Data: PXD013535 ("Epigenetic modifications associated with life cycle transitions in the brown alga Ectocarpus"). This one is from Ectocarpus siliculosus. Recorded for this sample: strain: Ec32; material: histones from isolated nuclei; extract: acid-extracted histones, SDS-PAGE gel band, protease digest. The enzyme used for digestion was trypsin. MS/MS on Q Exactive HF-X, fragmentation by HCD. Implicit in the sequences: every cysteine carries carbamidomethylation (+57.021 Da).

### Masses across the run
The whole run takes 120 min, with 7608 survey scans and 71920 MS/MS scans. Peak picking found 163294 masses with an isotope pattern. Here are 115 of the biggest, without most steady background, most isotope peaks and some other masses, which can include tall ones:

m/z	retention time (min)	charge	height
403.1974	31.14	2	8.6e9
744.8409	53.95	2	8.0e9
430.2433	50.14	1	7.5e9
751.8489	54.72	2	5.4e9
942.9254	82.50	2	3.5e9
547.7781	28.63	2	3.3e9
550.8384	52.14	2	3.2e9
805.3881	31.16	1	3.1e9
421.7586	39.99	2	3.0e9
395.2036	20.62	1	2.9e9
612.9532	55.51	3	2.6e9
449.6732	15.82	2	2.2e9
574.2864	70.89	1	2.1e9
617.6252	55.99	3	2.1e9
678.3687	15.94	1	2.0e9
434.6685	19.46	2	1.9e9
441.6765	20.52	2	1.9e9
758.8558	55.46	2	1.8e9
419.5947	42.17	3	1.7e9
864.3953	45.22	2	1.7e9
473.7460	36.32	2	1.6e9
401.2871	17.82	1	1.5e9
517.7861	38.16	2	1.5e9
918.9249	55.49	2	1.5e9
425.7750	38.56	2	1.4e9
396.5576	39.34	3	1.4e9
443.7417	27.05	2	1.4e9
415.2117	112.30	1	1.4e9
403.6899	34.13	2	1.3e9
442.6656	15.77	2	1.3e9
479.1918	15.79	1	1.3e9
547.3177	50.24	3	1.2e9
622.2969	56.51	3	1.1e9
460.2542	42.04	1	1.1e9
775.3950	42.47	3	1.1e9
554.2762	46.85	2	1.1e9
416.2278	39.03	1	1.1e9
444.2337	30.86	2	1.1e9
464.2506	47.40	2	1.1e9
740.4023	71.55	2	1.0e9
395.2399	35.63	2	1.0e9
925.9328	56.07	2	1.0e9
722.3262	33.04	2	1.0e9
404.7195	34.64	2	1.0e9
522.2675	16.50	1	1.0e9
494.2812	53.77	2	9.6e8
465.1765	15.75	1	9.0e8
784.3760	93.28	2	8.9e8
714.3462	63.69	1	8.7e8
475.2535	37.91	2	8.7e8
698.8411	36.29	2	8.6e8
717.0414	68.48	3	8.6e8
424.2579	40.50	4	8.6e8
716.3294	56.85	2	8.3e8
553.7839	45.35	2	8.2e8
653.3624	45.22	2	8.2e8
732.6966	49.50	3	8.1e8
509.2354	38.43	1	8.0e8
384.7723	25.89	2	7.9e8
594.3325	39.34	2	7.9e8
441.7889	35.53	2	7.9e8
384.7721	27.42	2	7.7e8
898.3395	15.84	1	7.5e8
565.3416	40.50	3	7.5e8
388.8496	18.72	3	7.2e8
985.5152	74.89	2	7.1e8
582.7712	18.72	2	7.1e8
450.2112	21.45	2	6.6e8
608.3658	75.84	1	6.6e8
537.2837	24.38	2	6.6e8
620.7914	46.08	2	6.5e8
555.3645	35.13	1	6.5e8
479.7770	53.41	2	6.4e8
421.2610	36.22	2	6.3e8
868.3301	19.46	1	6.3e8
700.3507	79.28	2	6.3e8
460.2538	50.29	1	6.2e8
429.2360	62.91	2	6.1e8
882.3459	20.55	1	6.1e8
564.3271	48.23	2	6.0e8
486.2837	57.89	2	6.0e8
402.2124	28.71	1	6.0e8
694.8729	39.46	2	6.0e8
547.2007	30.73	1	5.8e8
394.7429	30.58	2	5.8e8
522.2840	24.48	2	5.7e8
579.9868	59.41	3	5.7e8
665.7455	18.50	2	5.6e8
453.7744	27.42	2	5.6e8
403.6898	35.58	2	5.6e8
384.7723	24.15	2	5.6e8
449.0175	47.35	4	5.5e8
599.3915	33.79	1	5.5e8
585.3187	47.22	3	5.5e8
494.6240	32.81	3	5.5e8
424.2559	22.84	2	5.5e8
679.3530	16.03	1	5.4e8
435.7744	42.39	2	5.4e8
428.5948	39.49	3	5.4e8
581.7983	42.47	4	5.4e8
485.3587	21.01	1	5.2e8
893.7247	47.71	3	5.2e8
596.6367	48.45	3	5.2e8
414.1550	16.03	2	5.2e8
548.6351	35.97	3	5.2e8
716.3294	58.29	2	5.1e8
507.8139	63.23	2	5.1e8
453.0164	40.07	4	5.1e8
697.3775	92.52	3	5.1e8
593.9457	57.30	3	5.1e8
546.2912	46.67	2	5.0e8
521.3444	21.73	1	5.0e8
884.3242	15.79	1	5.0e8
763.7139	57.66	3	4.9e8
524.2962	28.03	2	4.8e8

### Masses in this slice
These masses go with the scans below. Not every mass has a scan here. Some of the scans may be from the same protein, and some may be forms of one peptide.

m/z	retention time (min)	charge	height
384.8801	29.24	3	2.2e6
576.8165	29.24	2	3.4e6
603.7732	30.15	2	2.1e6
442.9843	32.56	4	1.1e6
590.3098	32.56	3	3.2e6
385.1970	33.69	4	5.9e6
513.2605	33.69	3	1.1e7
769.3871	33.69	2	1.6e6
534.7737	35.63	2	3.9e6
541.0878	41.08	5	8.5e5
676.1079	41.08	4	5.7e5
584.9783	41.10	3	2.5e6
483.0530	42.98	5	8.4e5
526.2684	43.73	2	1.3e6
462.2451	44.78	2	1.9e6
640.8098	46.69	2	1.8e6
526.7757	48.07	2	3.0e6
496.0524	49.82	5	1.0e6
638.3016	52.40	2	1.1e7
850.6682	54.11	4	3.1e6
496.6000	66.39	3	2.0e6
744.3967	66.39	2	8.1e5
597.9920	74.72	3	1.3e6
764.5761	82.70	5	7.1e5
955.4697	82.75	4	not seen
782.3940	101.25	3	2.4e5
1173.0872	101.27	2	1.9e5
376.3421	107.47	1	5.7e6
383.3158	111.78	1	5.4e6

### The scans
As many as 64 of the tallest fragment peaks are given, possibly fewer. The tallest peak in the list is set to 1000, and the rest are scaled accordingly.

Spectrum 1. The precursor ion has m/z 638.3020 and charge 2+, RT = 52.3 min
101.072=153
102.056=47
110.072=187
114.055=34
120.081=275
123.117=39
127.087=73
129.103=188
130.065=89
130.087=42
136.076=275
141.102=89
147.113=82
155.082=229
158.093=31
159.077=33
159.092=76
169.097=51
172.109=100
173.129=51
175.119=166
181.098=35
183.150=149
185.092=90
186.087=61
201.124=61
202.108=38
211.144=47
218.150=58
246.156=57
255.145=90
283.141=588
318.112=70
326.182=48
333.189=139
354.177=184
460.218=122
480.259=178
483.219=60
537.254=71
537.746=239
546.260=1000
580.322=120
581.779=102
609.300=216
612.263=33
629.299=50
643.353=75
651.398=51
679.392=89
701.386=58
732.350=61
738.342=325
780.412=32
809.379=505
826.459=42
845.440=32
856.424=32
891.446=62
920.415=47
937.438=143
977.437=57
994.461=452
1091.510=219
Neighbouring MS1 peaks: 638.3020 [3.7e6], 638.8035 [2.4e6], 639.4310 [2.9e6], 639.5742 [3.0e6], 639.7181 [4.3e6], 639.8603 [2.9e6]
Peak assignments: {"y1": 175.119, "y2": 246.156, "y3": 333.189, "y4": 480.259, "y5": 609.300, "y6": 738.342, "y7": 809.379, "y8": 937.438, "y9": 994.461, "y10": 1091.510, "y10(2+)": 546.260, "y11(2+)": 581.779, "b1": 114.055, "b2": 185.092, "y1-17": 158.093, "y8-17": 920.415, "y8-18(2+)": 460.218, "y9-17": 977.437, "y10-18(2+)": 537.254, "y10-17(2+)": 537.746, "p-18(2+)": 629.299, "internal PG-28": 127.087, "internal AP-28": 141.102, "internal PG": 155.082, "internal SA": 159.077, "internal AP": 169.097, "internal GQ": 186.087, "internal PGQ": 283.141, "internal APGQ": 354.177, "internal PGQAE": 483.219, "internal PGQAEE": 612.263, "immonium Q": 101.072, "immonium E": 102.056, "immonium F": 120.081}
Call: (+42.01)-AAPGQAEEFSAR
How sure: very strong
Source protein: Uncharacterized protein (Esi_0022_0051, D8LID8)

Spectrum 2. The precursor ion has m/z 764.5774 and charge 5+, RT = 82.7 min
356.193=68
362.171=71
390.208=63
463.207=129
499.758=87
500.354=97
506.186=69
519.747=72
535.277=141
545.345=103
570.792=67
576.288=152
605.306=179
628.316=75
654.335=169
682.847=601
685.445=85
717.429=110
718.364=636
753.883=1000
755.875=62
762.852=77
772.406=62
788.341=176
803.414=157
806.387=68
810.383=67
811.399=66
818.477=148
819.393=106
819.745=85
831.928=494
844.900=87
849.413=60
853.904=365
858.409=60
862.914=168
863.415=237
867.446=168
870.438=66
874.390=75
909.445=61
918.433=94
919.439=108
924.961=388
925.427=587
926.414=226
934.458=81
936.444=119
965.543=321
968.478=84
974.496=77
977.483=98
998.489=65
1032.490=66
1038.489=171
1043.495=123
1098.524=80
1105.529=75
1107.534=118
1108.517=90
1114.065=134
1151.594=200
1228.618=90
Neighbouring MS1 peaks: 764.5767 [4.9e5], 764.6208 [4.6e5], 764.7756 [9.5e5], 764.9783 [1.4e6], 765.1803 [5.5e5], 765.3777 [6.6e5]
Peak assignments: {"y4": 390.208, "y6": 628.316, "y7": 788.341, "y8(2+)": 463.207, "y9": 1038.489, "y9(2+)": 519.747, "y10(2+)": 576.288, "y12(2+)": 654.335, "y13(2+)": 682.847, "y14(2+)": 718.364, "y15(2+)": 753.883, "y16(2+)": 803.414, "y17(2+)": 831.928, "y18(2+)": 867.446, "y19(2+)": 924.961, "y20(2+)": 974.496, "b5": 506.186, "b9": 874.390, "b11": 1108.517, "b15(2+)": 762.852, "b16(2+)": 819.393, "b17(2+)": 862.914, "b18(2+)": 936.444, "b20(2+)": 1043.495, "b22(2+)": 1107.534, "b16-18(2+)": 810.383, "b17-18(2+)": 853.904, "b22-18(2+)": 1098.524, "internal FVD": 362.171, "b17(2+) M+1": 863.415}
Call: FGGEDGPLTPHLSESLSFVDAGVAAGGVLIHCTHGTGR
How sure: very strong
Source protein: Uncharacterized protein (Esi_0022_0051, D8LID8)

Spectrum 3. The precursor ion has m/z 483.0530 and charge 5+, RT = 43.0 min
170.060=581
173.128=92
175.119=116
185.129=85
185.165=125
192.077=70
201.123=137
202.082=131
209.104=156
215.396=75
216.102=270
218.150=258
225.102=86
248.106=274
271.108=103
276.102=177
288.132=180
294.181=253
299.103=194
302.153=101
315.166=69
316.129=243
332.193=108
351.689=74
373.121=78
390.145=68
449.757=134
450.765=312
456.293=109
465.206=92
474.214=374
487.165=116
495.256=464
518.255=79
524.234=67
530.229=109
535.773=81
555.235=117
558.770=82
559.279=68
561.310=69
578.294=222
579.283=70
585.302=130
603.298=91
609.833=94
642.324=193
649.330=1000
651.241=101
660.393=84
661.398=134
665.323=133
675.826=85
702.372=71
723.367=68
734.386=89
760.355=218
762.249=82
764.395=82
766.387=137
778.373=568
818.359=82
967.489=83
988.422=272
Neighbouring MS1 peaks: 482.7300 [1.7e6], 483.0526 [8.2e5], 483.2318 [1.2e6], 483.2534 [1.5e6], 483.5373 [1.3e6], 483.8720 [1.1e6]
Peak assignments: {"y2": 294.181, "y4": 524.234, "y8": 967.489, "y17(3+)": 649.330, "b2": 209.104, "b6": 603.298, "b6(2+)": 302.153, "b7": 702.372, "b7(2+)": 351.689, "b12-18(2+)": 585.302, "internal GKE": 315.166}
Call: AHGVTHVLTVN(+0.98)GKEPAFKDDFK
How sure: moderate
Source protein: Uncharacterized protein (Esi_0022_0051, D8LID8), if the peptide is right

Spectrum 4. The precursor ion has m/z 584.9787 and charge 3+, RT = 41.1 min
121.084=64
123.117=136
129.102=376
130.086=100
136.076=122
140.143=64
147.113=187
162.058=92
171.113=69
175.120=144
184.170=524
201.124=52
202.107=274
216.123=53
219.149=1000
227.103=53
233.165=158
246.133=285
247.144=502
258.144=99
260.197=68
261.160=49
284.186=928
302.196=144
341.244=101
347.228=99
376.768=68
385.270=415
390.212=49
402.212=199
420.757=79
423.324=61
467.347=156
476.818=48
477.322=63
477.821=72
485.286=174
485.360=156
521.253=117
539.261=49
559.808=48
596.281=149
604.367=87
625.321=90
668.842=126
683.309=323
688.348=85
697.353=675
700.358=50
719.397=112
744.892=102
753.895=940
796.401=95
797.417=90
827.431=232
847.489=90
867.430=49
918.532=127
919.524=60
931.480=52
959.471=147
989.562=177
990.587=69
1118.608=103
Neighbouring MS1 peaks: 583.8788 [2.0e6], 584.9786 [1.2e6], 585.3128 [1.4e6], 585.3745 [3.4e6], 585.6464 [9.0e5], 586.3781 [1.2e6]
Peak assignments: {"y1": 147.113, "y2": 260.197, "y3": 347.228, "y5": 604.367, "y6": 719.397, "y7": 847.489, "y8": 918.532, "y9": 989.562, "y10": 1118.608, "y10(2+)": 559.808, "y11(2+)": 625.321, "y12(2+)": 668.842, "y13(2+)": 697.353, "y14(2+)": 753.895, "y15(2+)": 827.431, "b2": 247.144, "y1-18": 129.102, "y1-17": 130.086, "y13-18(2+)": 688.348, "y14-18(2+)": 744.892, "a2": 219.149, "internal LG": 171.113, "internal SL": 201.124, "internal FL-28": 233.165, "internal KE": 258.144, "internal FL": 261.160}
Call: VFLGSMEAAKDKESLK
How sure: very strong
Source protein: Uncharacterized protein (Esi_0022_0051, D8LID8)

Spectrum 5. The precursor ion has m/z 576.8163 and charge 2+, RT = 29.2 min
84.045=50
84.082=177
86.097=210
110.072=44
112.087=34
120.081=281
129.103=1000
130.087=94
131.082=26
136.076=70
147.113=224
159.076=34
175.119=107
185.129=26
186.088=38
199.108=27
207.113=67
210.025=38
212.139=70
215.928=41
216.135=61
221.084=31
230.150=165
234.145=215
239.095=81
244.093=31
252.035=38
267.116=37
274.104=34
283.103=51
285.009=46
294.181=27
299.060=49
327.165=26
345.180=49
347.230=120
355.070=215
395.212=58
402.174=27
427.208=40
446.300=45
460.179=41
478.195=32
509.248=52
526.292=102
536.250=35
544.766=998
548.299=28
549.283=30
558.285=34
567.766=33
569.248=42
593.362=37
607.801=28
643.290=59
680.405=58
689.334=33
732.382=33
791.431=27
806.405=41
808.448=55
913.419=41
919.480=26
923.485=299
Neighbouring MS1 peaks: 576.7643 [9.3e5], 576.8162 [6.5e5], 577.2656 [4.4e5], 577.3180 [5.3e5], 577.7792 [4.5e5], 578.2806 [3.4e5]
Peak assignments: {"y1": 147.113, "y2": 234.145, "y3": 347.230, "y4": 446.300, "y5": 593.362, "y6": 680.405, "y7": 808.448, "y8": 923.485, "y9(2+)": 526.292, "b2": 230.150, "b3": 345.180, "b7": 806.405, "b8": 919.480, "y1-18": 129.103, "y1-17": 130.087, "y2-18": 216.135, "y7-17": 791.431, "b2-18": 212.139, "b3-18": 327.165, "b6-18": 689.334, "internal DQSF": 478.195, "immonium Q-17": 84.045, "immonium K-17": 84.082, "immonium L/I": 86.097, "immonium F": 120.081}
Call: TKDQSFVLSK
How sure: very strong
Source protein: Fe2OG dioxygenase domain-containing protein (Esi_0148_0058, D8LFE8)

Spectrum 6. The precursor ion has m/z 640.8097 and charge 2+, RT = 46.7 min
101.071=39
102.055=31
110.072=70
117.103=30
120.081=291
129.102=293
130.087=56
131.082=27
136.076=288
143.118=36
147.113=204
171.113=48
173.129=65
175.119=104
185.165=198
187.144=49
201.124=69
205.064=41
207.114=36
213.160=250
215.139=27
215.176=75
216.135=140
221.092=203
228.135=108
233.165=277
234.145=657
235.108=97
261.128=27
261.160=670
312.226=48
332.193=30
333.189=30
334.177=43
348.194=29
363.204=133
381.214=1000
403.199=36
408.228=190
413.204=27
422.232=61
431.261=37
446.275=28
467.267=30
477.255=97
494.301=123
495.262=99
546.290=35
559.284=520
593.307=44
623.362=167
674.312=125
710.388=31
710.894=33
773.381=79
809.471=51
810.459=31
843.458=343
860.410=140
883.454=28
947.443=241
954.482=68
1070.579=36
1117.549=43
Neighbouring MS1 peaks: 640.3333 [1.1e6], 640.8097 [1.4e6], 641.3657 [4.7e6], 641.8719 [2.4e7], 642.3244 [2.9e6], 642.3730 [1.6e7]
Peak assignments: {"y1": 175.119, "y3": 333.189, "y5": 559.284, "y6": 674.312, "y7": 773.381, "y8": 860.410, "y9": 947.443, "y11": 1117.549, "b2": 221.092, "b3": 334.177, "b4-18": 403.199, "immonium E": 102.055, "immonium Y": 136.076}
Call: YGLSSVDPETGR
How sure: very strong
Source protein: Fe2OG dioxygenase domain-containing protein (Esi_0148_0058, D8LFE8)

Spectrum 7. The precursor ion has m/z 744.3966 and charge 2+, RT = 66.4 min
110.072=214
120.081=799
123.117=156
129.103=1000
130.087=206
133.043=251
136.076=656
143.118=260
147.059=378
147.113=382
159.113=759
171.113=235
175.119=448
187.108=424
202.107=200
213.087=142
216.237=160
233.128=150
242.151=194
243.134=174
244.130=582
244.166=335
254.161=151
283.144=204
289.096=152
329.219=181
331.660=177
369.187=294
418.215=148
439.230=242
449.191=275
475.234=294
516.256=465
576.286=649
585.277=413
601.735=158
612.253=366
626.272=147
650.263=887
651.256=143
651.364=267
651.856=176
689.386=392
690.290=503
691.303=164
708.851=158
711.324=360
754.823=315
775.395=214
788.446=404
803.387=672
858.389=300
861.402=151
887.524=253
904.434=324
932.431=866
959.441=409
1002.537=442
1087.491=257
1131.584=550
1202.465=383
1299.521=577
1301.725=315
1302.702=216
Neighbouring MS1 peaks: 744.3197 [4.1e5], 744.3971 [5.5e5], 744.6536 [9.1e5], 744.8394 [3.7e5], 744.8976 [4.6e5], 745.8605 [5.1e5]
Peak assignments: {"y1": 175.119, "y3": 439.230, "y4": 576.286, "y5": 689.386, "y6": 788.446, "y7": 887.524, "y8": 1002.537, "y9": 1131.584, "b2": 187.108, "b3": 244.130, "a2": 159.113, "immonium H": 110.072, "immonium Y": 136.076}
Call: SVGLEDVVLHYTR
How sure: very strong
Source protein: Fe2OG dioxygenase domain-containing protein (Esi_0148_0058, D8LFE8)

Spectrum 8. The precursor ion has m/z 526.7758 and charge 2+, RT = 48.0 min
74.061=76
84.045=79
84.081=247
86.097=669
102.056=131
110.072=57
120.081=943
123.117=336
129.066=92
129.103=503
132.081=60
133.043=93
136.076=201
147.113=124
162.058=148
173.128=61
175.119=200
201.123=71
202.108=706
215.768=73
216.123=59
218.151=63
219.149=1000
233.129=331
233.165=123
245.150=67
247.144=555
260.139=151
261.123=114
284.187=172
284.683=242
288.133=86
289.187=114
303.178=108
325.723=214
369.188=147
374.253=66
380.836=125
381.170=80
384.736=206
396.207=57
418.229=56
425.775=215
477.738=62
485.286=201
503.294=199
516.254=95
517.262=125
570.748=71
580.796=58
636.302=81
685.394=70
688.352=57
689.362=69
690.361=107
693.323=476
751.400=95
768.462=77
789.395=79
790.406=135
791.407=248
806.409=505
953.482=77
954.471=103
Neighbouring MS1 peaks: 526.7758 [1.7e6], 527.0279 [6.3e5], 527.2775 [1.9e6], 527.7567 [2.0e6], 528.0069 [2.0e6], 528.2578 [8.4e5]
Compared with scan 4, the neutral mass is about 700.38 Da lighter. The peaks in common include that scan's b2 and y1. Moved by the same mass: scan 4's y8 to 218.151 (y2 here), y9 to 289.187 (y3 here), y10 to 418.229 (y4 here).
Peak assignments: {"y1": 147.113, "y2": 218.151, "y3": 289.187, "y4": 418.229, "y6": 636.302, "y7": 693.323, "y8": 806.409, "y9": 953.482, "b2": 247.144, "y1-18": 129.103, "y2-17": 201.123, "a2": 219.149, "immonium E-18": 84.045, "immonium K-17": 84.081, "immonium L/I": 86.097, "immonium E": 102.056, "immonium F": 120.081}
Call: VFLGSMEAAK
How sure: very strong
Source protein: Uncharacterized protein (Esi_0022_0051, D8LID8)

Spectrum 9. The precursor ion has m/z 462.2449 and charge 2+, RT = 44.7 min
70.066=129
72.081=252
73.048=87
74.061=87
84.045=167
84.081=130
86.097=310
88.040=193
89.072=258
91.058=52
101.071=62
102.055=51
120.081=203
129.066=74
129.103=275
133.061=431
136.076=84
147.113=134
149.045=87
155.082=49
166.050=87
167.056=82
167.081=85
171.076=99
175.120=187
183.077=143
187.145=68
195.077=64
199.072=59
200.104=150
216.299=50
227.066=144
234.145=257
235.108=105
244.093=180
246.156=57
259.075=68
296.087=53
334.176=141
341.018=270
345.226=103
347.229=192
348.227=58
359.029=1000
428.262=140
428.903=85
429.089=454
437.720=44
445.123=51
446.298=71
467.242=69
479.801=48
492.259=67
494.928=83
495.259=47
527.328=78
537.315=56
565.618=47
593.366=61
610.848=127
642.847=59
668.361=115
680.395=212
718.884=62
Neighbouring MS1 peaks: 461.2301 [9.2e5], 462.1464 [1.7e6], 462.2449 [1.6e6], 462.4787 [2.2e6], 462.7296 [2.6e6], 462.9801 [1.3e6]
Compared with scan 5, the neutral mass is about 229.14 Da lighter. Recurring here: that scan's y1, y2, y3, y4, y5 and y6.
Peak assignments: {"y1": 147.113, "y2": 234.145, "y3": 347.229, "y4": 446.298, "y5": 593.366, "y6": 680.395, "b2": 244.093, "y1-18": 129.103, "b2-17": 227.066, "a1": 88.040, "internal SFV": 334.176, "immonium V": 72.081, "immonium Q-17": 84.045, "immonium K-17": 84.081, "immonium L/I": 86.097, "immonium Q": 101.071, "immonium F": 120.081}
Call: DQSFVLSK
How sure: very strong
Source protein: Fe2OG dioxygenase domain-containing protein (Esi_0148_0058, D8LFE8)

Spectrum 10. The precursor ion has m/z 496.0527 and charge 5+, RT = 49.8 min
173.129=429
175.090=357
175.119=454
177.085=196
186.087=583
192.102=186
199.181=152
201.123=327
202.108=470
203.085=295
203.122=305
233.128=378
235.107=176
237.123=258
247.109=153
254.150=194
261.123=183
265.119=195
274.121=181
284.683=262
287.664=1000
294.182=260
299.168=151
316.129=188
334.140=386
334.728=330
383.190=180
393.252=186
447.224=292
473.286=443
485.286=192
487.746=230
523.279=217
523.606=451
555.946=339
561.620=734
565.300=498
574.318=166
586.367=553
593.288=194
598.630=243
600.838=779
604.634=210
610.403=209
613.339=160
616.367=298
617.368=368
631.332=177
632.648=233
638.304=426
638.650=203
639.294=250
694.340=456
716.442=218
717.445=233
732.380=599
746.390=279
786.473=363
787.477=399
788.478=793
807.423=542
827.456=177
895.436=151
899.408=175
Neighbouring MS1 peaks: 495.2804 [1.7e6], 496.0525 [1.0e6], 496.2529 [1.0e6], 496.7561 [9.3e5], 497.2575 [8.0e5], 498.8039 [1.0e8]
Peak assignments: no ion series assigned
Call: unknown

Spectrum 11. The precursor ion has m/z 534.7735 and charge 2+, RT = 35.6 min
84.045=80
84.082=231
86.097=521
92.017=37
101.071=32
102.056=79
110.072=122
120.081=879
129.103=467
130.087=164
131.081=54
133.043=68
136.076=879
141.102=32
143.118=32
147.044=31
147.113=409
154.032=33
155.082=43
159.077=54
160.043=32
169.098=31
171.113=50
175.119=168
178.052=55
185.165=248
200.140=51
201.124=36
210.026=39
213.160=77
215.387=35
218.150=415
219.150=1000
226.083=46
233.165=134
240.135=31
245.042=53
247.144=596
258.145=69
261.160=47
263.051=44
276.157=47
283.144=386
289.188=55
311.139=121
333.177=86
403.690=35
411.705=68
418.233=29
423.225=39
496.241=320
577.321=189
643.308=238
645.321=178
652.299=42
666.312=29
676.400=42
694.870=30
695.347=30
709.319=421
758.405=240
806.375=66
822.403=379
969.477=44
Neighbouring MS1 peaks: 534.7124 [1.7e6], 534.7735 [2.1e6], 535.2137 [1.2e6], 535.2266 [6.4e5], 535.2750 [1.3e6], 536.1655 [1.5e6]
Compared with scan 8, this peptide measures about 16.00 Da heavier. Recurring here: that scan's b2, y1, y2, y3 and y4. Moved by the same mass: that scan's y6 to 652.299, y7 to 709.319, y8 to 822.403, y9 to 969.477.
Peak assignments: {"y1": 147.113, "y2": 218.150, "y3": 289.188, "y4": 418.233, "y6": 652.299, "y7": 709.319, "y8": 822.403, "y8(2+)": 411.705, "y9": 969.477, "b2": 247.144, "y1-18": 129.103, "y1-17": 130.087, "y2-18": 200.140, "y2-17": 201.124, "y7-64": 645.321, "y8-64": 758.405, "a2": 219.150, "internal LG-28": 143.118, "internal LG": 171.113, "internal FL-28": 233.165, "internal LGS-18": 240.135, "internal LGS": 258.145, "internal FL": 261.160, "immonium E-18": 84.045, "immonium K-17": 84.082, "immonium L/I": 86.097, "immonium E": 102.056, "immonium F": 120.081}
Call: VFLGSM(+15.99)EAAK
How sure: very strong
Source protein: Uncharacterized protein (Esi_0022_0051, D8LID8)

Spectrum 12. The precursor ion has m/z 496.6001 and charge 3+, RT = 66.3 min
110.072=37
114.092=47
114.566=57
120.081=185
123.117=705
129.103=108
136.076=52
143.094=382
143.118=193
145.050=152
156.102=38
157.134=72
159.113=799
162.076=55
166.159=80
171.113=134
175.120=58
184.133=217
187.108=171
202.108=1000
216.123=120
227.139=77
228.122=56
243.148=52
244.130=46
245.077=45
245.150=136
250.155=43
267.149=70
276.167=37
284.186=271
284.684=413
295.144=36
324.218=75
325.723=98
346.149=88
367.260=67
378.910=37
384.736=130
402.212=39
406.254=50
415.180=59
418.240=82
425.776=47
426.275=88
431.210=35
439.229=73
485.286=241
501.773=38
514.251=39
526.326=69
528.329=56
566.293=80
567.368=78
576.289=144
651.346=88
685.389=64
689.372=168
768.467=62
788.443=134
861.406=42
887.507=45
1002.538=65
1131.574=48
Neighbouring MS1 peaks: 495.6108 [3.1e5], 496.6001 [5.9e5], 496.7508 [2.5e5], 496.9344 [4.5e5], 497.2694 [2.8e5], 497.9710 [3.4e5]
The same neutral mass as scan 7, in a different charge state and at about the same time. Recurring here: scan 7's y1, y3, y4, y5, y6, y7, y8 and y9.
Peak assignments: {"y1": 175.120, "y2": 276.167, "y3": 439.229, "y4": 576.289, "y5": 689.372, "y6": 788.443, "y7": 887.507, "y8": 1002.538, "y8(2+)": 501.773, "y9": 1131.574, "y9(2+)": 566.293, "y11(2+)": 651.346, "b2": 187.108, "b3": 244.130, "a2": 159.113, "internal GLED": 415.180, "immonium H": 110.072, "immonium Y": 136.076}
Call: SVGLEDVVLHYTR
How sure: very strong
Source protein: Fe2OG dioxygenase domain-containing protein (Esi_0148_0058, D8LFE8)

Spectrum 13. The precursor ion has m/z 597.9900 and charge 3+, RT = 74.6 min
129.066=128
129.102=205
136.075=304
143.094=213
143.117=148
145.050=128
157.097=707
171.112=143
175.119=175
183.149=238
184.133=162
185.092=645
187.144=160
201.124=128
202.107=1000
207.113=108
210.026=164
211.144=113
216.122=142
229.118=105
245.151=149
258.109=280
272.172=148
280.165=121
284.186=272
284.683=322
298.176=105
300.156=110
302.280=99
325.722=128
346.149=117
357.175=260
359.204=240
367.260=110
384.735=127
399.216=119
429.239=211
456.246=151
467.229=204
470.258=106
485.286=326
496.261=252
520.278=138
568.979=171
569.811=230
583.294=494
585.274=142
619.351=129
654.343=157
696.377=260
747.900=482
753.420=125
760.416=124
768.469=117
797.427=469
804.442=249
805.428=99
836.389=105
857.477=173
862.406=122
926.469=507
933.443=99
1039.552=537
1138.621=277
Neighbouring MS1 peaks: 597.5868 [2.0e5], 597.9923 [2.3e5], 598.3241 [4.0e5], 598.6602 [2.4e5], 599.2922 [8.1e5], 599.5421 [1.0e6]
Peak assignments: {"y1": 175.119, "y2": 272.172, "y3": 359.204, "y4": 496.261, "y5": 583.294, "y6": 696.377, "y7": 797.427, "y7(2+)": 399.216, "y8": 926.469, "y9": 1039.552, "y9(2+)": 520.278, "y10": 1138.621, "y10(2+)": 569.811, "y11(2+)": 619.351, "y14(2+)": 747.900, "y15(2+)": 804.442, "y16(3+)": 568.979, "b2": 185.092, "b3": 298.176, "b7": 654.343, "b8": 753.420, "b3-18": 280.165, "a2": 157.097, "internal GA": 129.066, "internal LG-28": 143.117, "internal LG": 171.112, "internal PL-28": 183.149, "internal LS": 201.124, "internal PL": 211.144, "internal EV": 229.118, "internal GAE": 258.109, "internal AEV": 300.156, "internal GAEV": 357.175}
Call: SPLGAEVVLETLSHSPR
How sure: very strong
Source protein: Fe2OG dioxygenase domain-containing protein (Esi_0148_0058, D8LFE8)

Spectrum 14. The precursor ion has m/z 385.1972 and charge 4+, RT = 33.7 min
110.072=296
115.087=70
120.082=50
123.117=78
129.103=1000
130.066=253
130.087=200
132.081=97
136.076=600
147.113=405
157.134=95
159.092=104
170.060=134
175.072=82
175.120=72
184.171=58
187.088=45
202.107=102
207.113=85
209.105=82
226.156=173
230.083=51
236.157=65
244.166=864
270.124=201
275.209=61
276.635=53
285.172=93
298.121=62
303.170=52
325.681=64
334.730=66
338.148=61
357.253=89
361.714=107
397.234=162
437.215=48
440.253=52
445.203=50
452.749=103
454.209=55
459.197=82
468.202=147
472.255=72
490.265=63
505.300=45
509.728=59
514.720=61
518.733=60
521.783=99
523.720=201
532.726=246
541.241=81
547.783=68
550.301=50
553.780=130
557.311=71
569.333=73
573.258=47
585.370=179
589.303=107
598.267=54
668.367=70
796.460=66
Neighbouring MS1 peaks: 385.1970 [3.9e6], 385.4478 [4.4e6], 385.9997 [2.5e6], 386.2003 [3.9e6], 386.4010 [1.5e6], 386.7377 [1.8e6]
Peak assignments: {"y1": 147.113, "y2": 244.166, "y3": 357.253, "y6(2+)": 361.714, "y7(2+)": 397.234, "y9(2+)": 490.265, "y10(2+)": 547.783, "y1-18": 129.103, "y1-17": 130.087, "y2-18": 226.156, "y8-18(2+)": 452.749, "b2-18": 298.121, "b4-18": 541.241, "b5-18": 598.267, "b8-18(2+)": 468.202, "b9-18(2+)": 532.726, "internal EAH": 338.148, "internal AHEV": 437.215, "immonium H": 110.072, "immonium W": 159.092}
Call: EWKDGEAHEVLPK
How sure: very strong
Source protein: Uncharacterized protein (Esi_0022_0051, D8LID8)

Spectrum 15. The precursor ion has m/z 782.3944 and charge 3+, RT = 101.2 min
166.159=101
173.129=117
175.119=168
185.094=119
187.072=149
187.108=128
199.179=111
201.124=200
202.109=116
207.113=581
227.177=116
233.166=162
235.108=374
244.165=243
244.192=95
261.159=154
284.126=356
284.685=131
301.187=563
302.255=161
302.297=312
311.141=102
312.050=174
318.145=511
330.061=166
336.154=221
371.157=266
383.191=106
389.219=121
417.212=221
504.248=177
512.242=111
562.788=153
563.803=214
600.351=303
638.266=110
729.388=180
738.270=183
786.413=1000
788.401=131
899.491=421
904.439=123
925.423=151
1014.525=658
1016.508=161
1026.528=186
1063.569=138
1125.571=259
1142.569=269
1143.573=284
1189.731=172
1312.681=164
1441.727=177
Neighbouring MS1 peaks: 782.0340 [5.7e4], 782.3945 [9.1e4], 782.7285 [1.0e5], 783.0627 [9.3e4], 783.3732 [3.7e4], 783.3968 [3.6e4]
Peak assignments: {"y2": 244.165, "y3": 301.187, "y5": 600.351, "y6": 729.388, "y7": 786.413, "y8": 899.491, "y9": 1014.525, "y10": 1142.569, "y12": 1312.681, "y13": 1441.727, "b2": 235.108, "b3": 336.154, "b9": 904.439, "y10-17": 1125.571, "y10-18(2+)": 562.788, "b3-18": 318.145, "b4-18": 417.212, "b5-18": 504.248, "a2": 207.113, "internal TV-28": 173.129, "internal AD": 187.072, "internal VS": 187.108, "internal TV": 201.124, "internal PAD": 284.126, "internal SPAD": 371.157, "internal PADV": 383.191, "y10 M+1": 1143.573}
Call: SFTVSPADVEGLQDLGEWLGPK
How sure: very strong
Source protein: Fe2OG dioxygenase domain-containing protein (Esi_0148_0058, D8LFE8)

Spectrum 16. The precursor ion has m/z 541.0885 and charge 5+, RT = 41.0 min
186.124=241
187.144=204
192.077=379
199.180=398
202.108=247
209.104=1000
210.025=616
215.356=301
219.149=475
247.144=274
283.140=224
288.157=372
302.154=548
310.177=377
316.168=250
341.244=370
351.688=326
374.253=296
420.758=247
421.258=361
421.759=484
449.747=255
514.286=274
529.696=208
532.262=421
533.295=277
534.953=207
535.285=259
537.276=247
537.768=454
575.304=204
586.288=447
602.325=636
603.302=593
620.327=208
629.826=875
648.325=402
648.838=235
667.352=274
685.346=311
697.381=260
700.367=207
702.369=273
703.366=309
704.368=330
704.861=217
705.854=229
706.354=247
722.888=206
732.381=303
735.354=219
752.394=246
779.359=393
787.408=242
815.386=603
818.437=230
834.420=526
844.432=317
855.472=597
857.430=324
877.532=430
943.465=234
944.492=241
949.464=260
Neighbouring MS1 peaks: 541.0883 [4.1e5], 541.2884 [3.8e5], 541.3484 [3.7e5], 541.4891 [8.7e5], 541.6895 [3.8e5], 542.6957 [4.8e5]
Peak assignments: {"y2": 310.177, "y5": 700.367, "y6": 815.386, "y10(2+)": 629.826, "y17(3+)": 667.352, "b2": 209.104, "b6": 603.302, "b6(2+)": 302.154, "b7": 702.369, "b7(2+)": 351.688, "b15(3+)": 514.286, "y11-18(2+)": 685.346, "b9-18(2+)": 449.747, "a6": 575.304, "internal PAF": 316.168}
Call: AHGVTHVLTVNGKEPAFKDDFKYK
How sure: strong
Source protein: Uncharacterized protein (Esi_0022_0051, D8LID8)

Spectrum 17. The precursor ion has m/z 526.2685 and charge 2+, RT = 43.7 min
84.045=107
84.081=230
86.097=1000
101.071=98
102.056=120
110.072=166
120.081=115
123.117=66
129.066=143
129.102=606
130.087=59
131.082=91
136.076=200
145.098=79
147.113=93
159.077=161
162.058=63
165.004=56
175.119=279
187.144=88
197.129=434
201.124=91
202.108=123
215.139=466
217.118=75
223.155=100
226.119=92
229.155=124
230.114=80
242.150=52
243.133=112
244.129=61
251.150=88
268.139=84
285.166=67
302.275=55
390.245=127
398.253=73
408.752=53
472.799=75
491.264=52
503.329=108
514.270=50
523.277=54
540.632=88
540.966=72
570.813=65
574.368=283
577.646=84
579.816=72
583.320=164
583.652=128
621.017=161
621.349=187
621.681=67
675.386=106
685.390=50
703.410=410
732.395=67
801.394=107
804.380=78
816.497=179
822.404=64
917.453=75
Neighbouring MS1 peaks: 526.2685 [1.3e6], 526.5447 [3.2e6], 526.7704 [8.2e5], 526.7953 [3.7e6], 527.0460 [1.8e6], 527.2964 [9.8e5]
Peak assignments: {"y1": 147.113, "y5": 491.264, "y7": 675.386, "b2": 159.077, "b3": 230.114, "y1-18": 129.102, "y1-17": 130.087, "a2": 131.082, "immonium K-17": 84.081, "immonium L/I": 86.097}
Call: SAAM(+15.99)AIAAAMK
How sure: very strong
Source protein: Uncharacterized protein (Esi_0022_0051, D8LID8)

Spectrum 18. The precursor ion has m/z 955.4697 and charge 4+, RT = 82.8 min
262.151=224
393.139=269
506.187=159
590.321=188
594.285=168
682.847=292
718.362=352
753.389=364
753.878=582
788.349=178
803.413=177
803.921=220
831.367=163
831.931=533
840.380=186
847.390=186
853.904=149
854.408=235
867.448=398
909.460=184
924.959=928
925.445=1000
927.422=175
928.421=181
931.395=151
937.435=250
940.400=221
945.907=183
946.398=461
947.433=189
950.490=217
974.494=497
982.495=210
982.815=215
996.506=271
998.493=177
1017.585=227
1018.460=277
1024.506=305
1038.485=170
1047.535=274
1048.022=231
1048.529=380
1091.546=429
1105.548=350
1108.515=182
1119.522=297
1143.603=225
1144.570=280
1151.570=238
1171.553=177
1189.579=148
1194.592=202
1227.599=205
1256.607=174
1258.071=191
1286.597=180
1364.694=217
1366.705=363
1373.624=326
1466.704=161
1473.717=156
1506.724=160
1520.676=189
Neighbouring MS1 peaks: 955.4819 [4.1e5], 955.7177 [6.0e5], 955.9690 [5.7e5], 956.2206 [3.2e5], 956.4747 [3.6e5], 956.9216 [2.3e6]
Same neutral mass as scan 2, at another charge and at about the same time. The peaks in common include that scan's y13(2+), y14(2+), y15(2+), y16(2+), y17(2+), y18(2+), y19(2+) and y20(2+).
Peak assignments: {"y7": 788.349, "y9": 1038.485, "y10": 1151.570, "y13": 1364.694, "y13(2+)": 682.847, "y14(2+)": 718.362, "y15(2+)": 753.878, "y16(2+)": 803.413, "y17(2+)": 831.931, "y18(2+)": 867.448, "y19(2+)": 924.959, "y20(2+)": 974.494, "y21(2+)": 1048.022, "y22(2+)": 1091.546, "y29(3+)": 982.495, "b5": 506.187, "b11": 1108.515, "b26(2+)": 1256.607, "b17-18(2+)": 853.904, "b18-18(2+)": 927.422, "y16(2+) M+1": 803.921, "b17-18(2+) M+1": 854.408, "y21(2+) M+1": 1048.529}
Call: FGGEDGPLTPHLSESLSFVDAGVAAGGVLIHCTHGTGR
How sure: strong
Source protein: Uncharacterized protein (Esi_0022_0051, D8LID8)

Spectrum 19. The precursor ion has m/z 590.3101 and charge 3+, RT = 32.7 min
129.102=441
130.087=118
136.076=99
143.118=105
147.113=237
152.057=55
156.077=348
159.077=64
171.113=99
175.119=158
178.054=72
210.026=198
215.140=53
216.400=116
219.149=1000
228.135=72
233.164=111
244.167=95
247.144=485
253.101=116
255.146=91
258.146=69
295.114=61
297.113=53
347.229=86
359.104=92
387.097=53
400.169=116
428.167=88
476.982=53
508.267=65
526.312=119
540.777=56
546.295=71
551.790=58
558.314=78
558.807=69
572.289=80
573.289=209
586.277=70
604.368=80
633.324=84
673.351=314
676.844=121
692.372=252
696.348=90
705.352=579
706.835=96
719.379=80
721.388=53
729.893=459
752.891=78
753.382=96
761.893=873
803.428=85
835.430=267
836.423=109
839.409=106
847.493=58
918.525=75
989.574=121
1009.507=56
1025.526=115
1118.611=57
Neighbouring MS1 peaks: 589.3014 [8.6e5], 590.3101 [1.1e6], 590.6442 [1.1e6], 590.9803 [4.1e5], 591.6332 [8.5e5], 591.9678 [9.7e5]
Relative to scan 4, this peptide measures about 15.99 Da heavier. Shared peaks include that scan's b2, y1, y3, y5, y7, y8, y9 and y10. Shifted by that mass, divided by the ion's charge: that scan's y11(2+) to 633.324, y12(2+) to 676.844, y13(2+) to 705.352, y14(2+) to 761.893, y15(2+) to 835.430.
Peak assignments: {"y1": 147.113, "y3": 347.229, "y5": 604.368, "y7": 847.493, "y8": 918.525, "y9": 989.574, "y10": 1118.611, "y11(2+)": 633.324, "y12(2+)": 676.844, "y13(2+)": 705.352, "y14(2+)": 761.893, "y14(3+)": 508.267, "y15(2+)": 835.430, "b2": 247.144, "y1-18": 129.102, "y1-17": 130.087, "y13-64(2+)": 673.351, "y13-18(2+)": 696.348, "y14-64(2+)": 729.893, "y14-18(2+)": 752.891, "y14-17(2+)": 753.382, "y15-64(2+)": 803.428, "a2": 219.149, "internal LG-28": 143.118, "internal LG": 171.113, "internal KE": 258.146}
Call: VFLGSM(+15.99)EAAKDKESLK
How sure: very strong
Source protein: Uncharacterized protein (Esi_0022_0051, D8LID8)

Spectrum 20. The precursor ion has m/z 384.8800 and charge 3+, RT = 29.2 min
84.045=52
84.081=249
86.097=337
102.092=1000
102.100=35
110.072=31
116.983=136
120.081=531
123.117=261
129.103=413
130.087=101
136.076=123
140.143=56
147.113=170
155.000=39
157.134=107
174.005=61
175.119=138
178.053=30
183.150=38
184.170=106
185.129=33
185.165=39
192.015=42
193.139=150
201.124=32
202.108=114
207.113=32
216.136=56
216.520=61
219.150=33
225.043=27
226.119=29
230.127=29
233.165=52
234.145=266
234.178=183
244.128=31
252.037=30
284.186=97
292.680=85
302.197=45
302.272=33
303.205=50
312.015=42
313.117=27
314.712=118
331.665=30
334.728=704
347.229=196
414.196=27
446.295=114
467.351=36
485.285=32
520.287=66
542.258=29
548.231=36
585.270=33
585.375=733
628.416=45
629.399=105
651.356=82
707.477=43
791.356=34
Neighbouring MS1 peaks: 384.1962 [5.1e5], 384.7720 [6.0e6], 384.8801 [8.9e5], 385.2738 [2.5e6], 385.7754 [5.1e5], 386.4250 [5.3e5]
The same neutral mass as scan 5, at another charge and at about the same time. The peaks in common include scan 5's y1, y2, y3 and y4.
Peak assignments: {"y1": 147.113, "y2": 234.145, "y3": 347.229, "y4": 446.295, "y1-18": 129.103, "y1-17": 130.087, "y2-18": 216.136, "b5-18": 542.258, "immonium Q-17": 84.045, "immonium K-17": 84.081, "immonium L/I": 86.097, "immonium F": 120.081}
Call: TKDQSFVLSK
How sure: strong
Source protein: Fe2OG dioxygenase domain-containing protein (Esi_0148_0058, D8LFE8)

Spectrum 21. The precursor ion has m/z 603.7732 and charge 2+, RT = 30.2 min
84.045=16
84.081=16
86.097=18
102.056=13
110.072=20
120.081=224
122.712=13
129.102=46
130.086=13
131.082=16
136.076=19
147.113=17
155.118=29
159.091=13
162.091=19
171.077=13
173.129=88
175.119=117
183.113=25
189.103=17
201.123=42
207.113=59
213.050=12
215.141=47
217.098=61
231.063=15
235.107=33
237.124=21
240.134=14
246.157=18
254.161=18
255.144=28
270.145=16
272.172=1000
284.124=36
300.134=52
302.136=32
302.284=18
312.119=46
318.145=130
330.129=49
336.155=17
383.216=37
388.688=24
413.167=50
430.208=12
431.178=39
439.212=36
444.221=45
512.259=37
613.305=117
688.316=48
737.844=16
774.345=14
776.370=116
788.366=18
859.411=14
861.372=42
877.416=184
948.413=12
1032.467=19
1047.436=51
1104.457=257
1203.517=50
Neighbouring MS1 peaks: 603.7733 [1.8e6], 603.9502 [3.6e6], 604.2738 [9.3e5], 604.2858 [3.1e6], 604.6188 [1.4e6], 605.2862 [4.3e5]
Peak assignments: no ion series assigned
Call: not identified

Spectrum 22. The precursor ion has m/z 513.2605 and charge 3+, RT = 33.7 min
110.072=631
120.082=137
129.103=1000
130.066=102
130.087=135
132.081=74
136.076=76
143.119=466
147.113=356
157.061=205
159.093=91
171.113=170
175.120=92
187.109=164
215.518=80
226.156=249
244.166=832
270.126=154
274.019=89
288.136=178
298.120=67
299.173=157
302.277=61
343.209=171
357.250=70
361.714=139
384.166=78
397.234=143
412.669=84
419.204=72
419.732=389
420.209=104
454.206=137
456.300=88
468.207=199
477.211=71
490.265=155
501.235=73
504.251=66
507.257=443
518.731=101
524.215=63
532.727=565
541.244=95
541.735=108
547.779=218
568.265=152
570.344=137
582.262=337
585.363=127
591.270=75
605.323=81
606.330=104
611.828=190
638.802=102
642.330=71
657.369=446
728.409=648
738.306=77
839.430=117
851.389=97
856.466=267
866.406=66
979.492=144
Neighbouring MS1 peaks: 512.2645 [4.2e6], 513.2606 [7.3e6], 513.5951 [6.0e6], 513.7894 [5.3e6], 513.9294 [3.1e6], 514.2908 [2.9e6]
The same neutral mass as scan 14, at another charge and at about the same time. Shared peaks include that scan's y1, y2, y3, y6(2+), y7(2+), y9(2+) and y10(2+).
Peak assignments: {"y1": 147.113, "y2": 244.166, "y3": 357.250, "y5": 585.363, "y6(2+)": 361.714, "y7(2+)": 397.234, "y9(2+)": 490.265, "y10(2+)": 547.779, "y11(2+)": 611.828, "b8(2+)": 477.211, "b9(2+)": 541.735, "b10(2+)": 591.270, "y1-18": 129.103, "y1-17": 130.087, "y2-18": 226.156, "b2-18": 298.120, "b4-18": 541.244, "b8-18(2+)": 468.207, "b9-18(2+)": 532.727, "b10-18(2+)": 582.262, "b11-18(2+)": 638.802, "a2": 288.136, "p-18(3+)": 507.257, "immonium H": 110.072, "immonium W": 159.093}
Call: EWKDGEAHEVLPK
How sure: very strong
Source protein: Uncharacterized protein (Esi_0022_0051, D8LID8)

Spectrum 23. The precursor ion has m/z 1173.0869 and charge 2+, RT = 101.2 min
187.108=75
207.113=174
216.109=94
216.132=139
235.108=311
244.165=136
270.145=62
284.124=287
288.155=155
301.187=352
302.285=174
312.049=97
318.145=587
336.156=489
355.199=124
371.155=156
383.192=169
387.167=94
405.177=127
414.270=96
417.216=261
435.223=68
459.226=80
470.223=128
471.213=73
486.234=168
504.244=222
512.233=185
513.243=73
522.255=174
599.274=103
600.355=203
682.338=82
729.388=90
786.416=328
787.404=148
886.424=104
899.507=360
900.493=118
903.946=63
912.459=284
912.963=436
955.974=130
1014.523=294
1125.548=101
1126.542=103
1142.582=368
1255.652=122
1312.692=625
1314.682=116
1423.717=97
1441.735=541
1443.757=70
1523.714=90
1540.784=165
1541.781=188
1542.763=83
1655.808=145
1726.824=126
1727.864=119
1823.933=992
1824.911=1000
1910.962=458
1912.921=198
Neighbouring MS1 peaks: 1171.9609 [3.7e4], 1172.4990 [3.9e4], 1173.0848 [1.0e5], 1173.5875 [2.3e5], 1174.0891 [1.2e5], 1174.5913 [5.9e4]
The same neutral mass as scan 15, at another charge and at about the same time. Recurring here: scan 15's y5, y6, y7, y8, y9, y10, y12 and y13.
Peak assignments: {"y2": 244.165, "y3": 301.187, "y4": 414.270, "y5": 600.355, "y6": 729.388, "y7": 786.416, "y8": 899.507, "y9": 1014.523, "y10": 1142.582, "y11": 1255.652, "y12": 1312.692, "y13": 1441.735, "y14": 1540.784, "y15": 1655.808, "y17": 1823.933, "y17(2+)": 912.459, "y18": 1910.962, "y18(2+)": 955.974, "b2": 235.108, "b3": 336.156, "b4": 435.223, "b5": 522.255, "y10-17": 1125.548, "y13-18": 1423.717, "y17-17(2+)": 903.946, "b3-18": 318.145, "b4-18": 417.216, "b5-18": 504.244, "b9-18": 886.424, "a2": 207.113, "internal VS": 187.108, "internal TVS-18": 270.145, "internal PAD": 284.124, "internal TVS": 288.155, "internal VSPA": 355.199, "internal SPAD": 371.155, "internal PADV": 383.192, "internal LGEW": 486.234, "internal PADVE": 512.233, "y17(2+) M+1": 912.963, "y10-17 M+1": 1126.542, "y14 M+1": 1541.781}
Call: SFTVSPADVEGLQDLGEWLGPK
How sure: very strong
Source protein: Fe2OG dioxygenase domain-containing protein (Esi_0148_0058, D8LFE8)

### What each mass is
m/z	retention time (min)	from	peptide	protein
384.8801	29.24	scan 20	TKDQSFVLSK	Fe2OG dioxygenase domain-containing protein (D8LFE8)
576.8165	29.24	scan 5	TKDQSFVLSK	Fe2OG dioxygenase domain-containing protein (D8LFE8)
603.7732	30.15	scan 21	unassigned	-
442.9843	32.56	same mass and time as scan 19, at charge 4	VFLGSM(+15.99)EAAKDKESLK	Uncharacterized protein (D8LID8)
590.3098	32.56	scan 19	VFLGSM(+15.99)EAAKDKESLK	Uncharacterized protein (D8LID8)
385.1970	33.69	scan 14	EWKDGEAHEVLPK	Uncharacterized protein (D8LID8)
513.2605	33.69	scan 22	EWKDGEAHEVLPK	Uncharacterized protein (D8LID8)
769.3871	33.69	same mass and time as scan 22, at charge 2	EWKDGEAHEVLPK	Uncharacterized protein (D8LID8)
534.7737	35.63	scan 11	VFLGSM(+15.99)EAAK	Uncharacterized protein (D8LID8)
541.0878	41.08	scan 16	AHGVTHVLTVNGKEPAFKDDFKYK	Uncharacterized protein (D8LID8)
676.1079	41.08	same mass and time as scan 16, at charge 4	AHGVTHVLTVNGKEPAFKDDFKYK	Uncharacterized protein (D8LID8)
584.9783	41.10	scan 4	VFLGSMEAAKDKESLK	Uncharacterized protein (D8LID8)
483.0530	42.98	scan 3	AHGVTHVLTVN(+0.98)GKEPAFKDDFK (uncertain)	Uncharacterized protein (D8LID8), if the peptide is right
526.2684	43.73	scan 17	SAAM(+15.99)AIAAAMK	Uncharacterized protein (D8LID8)
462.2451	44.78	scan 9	DQSFVLSK	Fe2OG dioxygenase domain-containing protein (D8LFE8)
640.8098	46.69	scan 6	YGLSSVDPETGR	Fe2OG dioxygenase domain-containing protein (D8LFE8)
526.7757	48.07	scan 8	VFLGSMEAAK	Uncharacterized protein (D8LID8)
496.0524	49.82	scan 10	unassigned	-
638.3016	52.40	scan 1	(+42.01)-AAPGQAEEFSAR	Uncharacterized protein (D8LID8)
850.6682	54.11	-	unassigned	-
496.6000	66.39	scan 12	SVGLEDVVLHYTR	Fe2OG dioxygenase domain-containing protein (D8LFE8)
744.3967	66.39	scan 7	SVGLEDVVLHYTR	Fe2OG dioxygenase domain-containing protein (D8LFE8)
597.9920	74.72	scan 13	SPLGAEVVLETLSHSPR	Fe2OG dioxygenase domain-containing protein (D8LFE8)
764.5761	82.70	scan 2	FGGEDGPLTPHLSESLSFVDAGVAAGGVLIHCTHGTGR	Uncharacterized protein (D8LID8)
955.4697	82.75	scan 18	FGGEDGPLTPHLSESLSFVDAGVAAGGVLIHCTHGTGR	Uncharacterized protein (D8LID8)
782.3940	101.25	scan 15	SFTVSPADVEGLQDLGEWLGPK	Fe2OG dioxygenase domain-containing protein (D8LFE8)
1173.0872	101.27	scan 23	SFTVSPADVEGLQDLGEWLGPK	Fe2OG dioxygenase domain-containing protein (D8LFE8)
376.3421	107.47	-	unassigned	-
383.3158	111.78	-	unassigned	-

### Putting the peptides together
- Scans 1, 2, 4, 8, 11, 14, 16, 17, 18, 19 and 22: 7 peptides of Uncharacterized protein (Esi_0022_0051, D8LID8). These scans cover residues 2-66 and 70-118 of its 164 residues. Scan 3 may belong here too.
- Scans 5, 6, 7, 9, 12, 13, 15, 20 and 23: 6 peptides of Fe2OG dioxygenase domain-containing protein (Esi_0148_0058, D8LFE8). These scans cover residues 54-66, 113-134, 199-215, 446-457 and 535-544 of its 548 residues.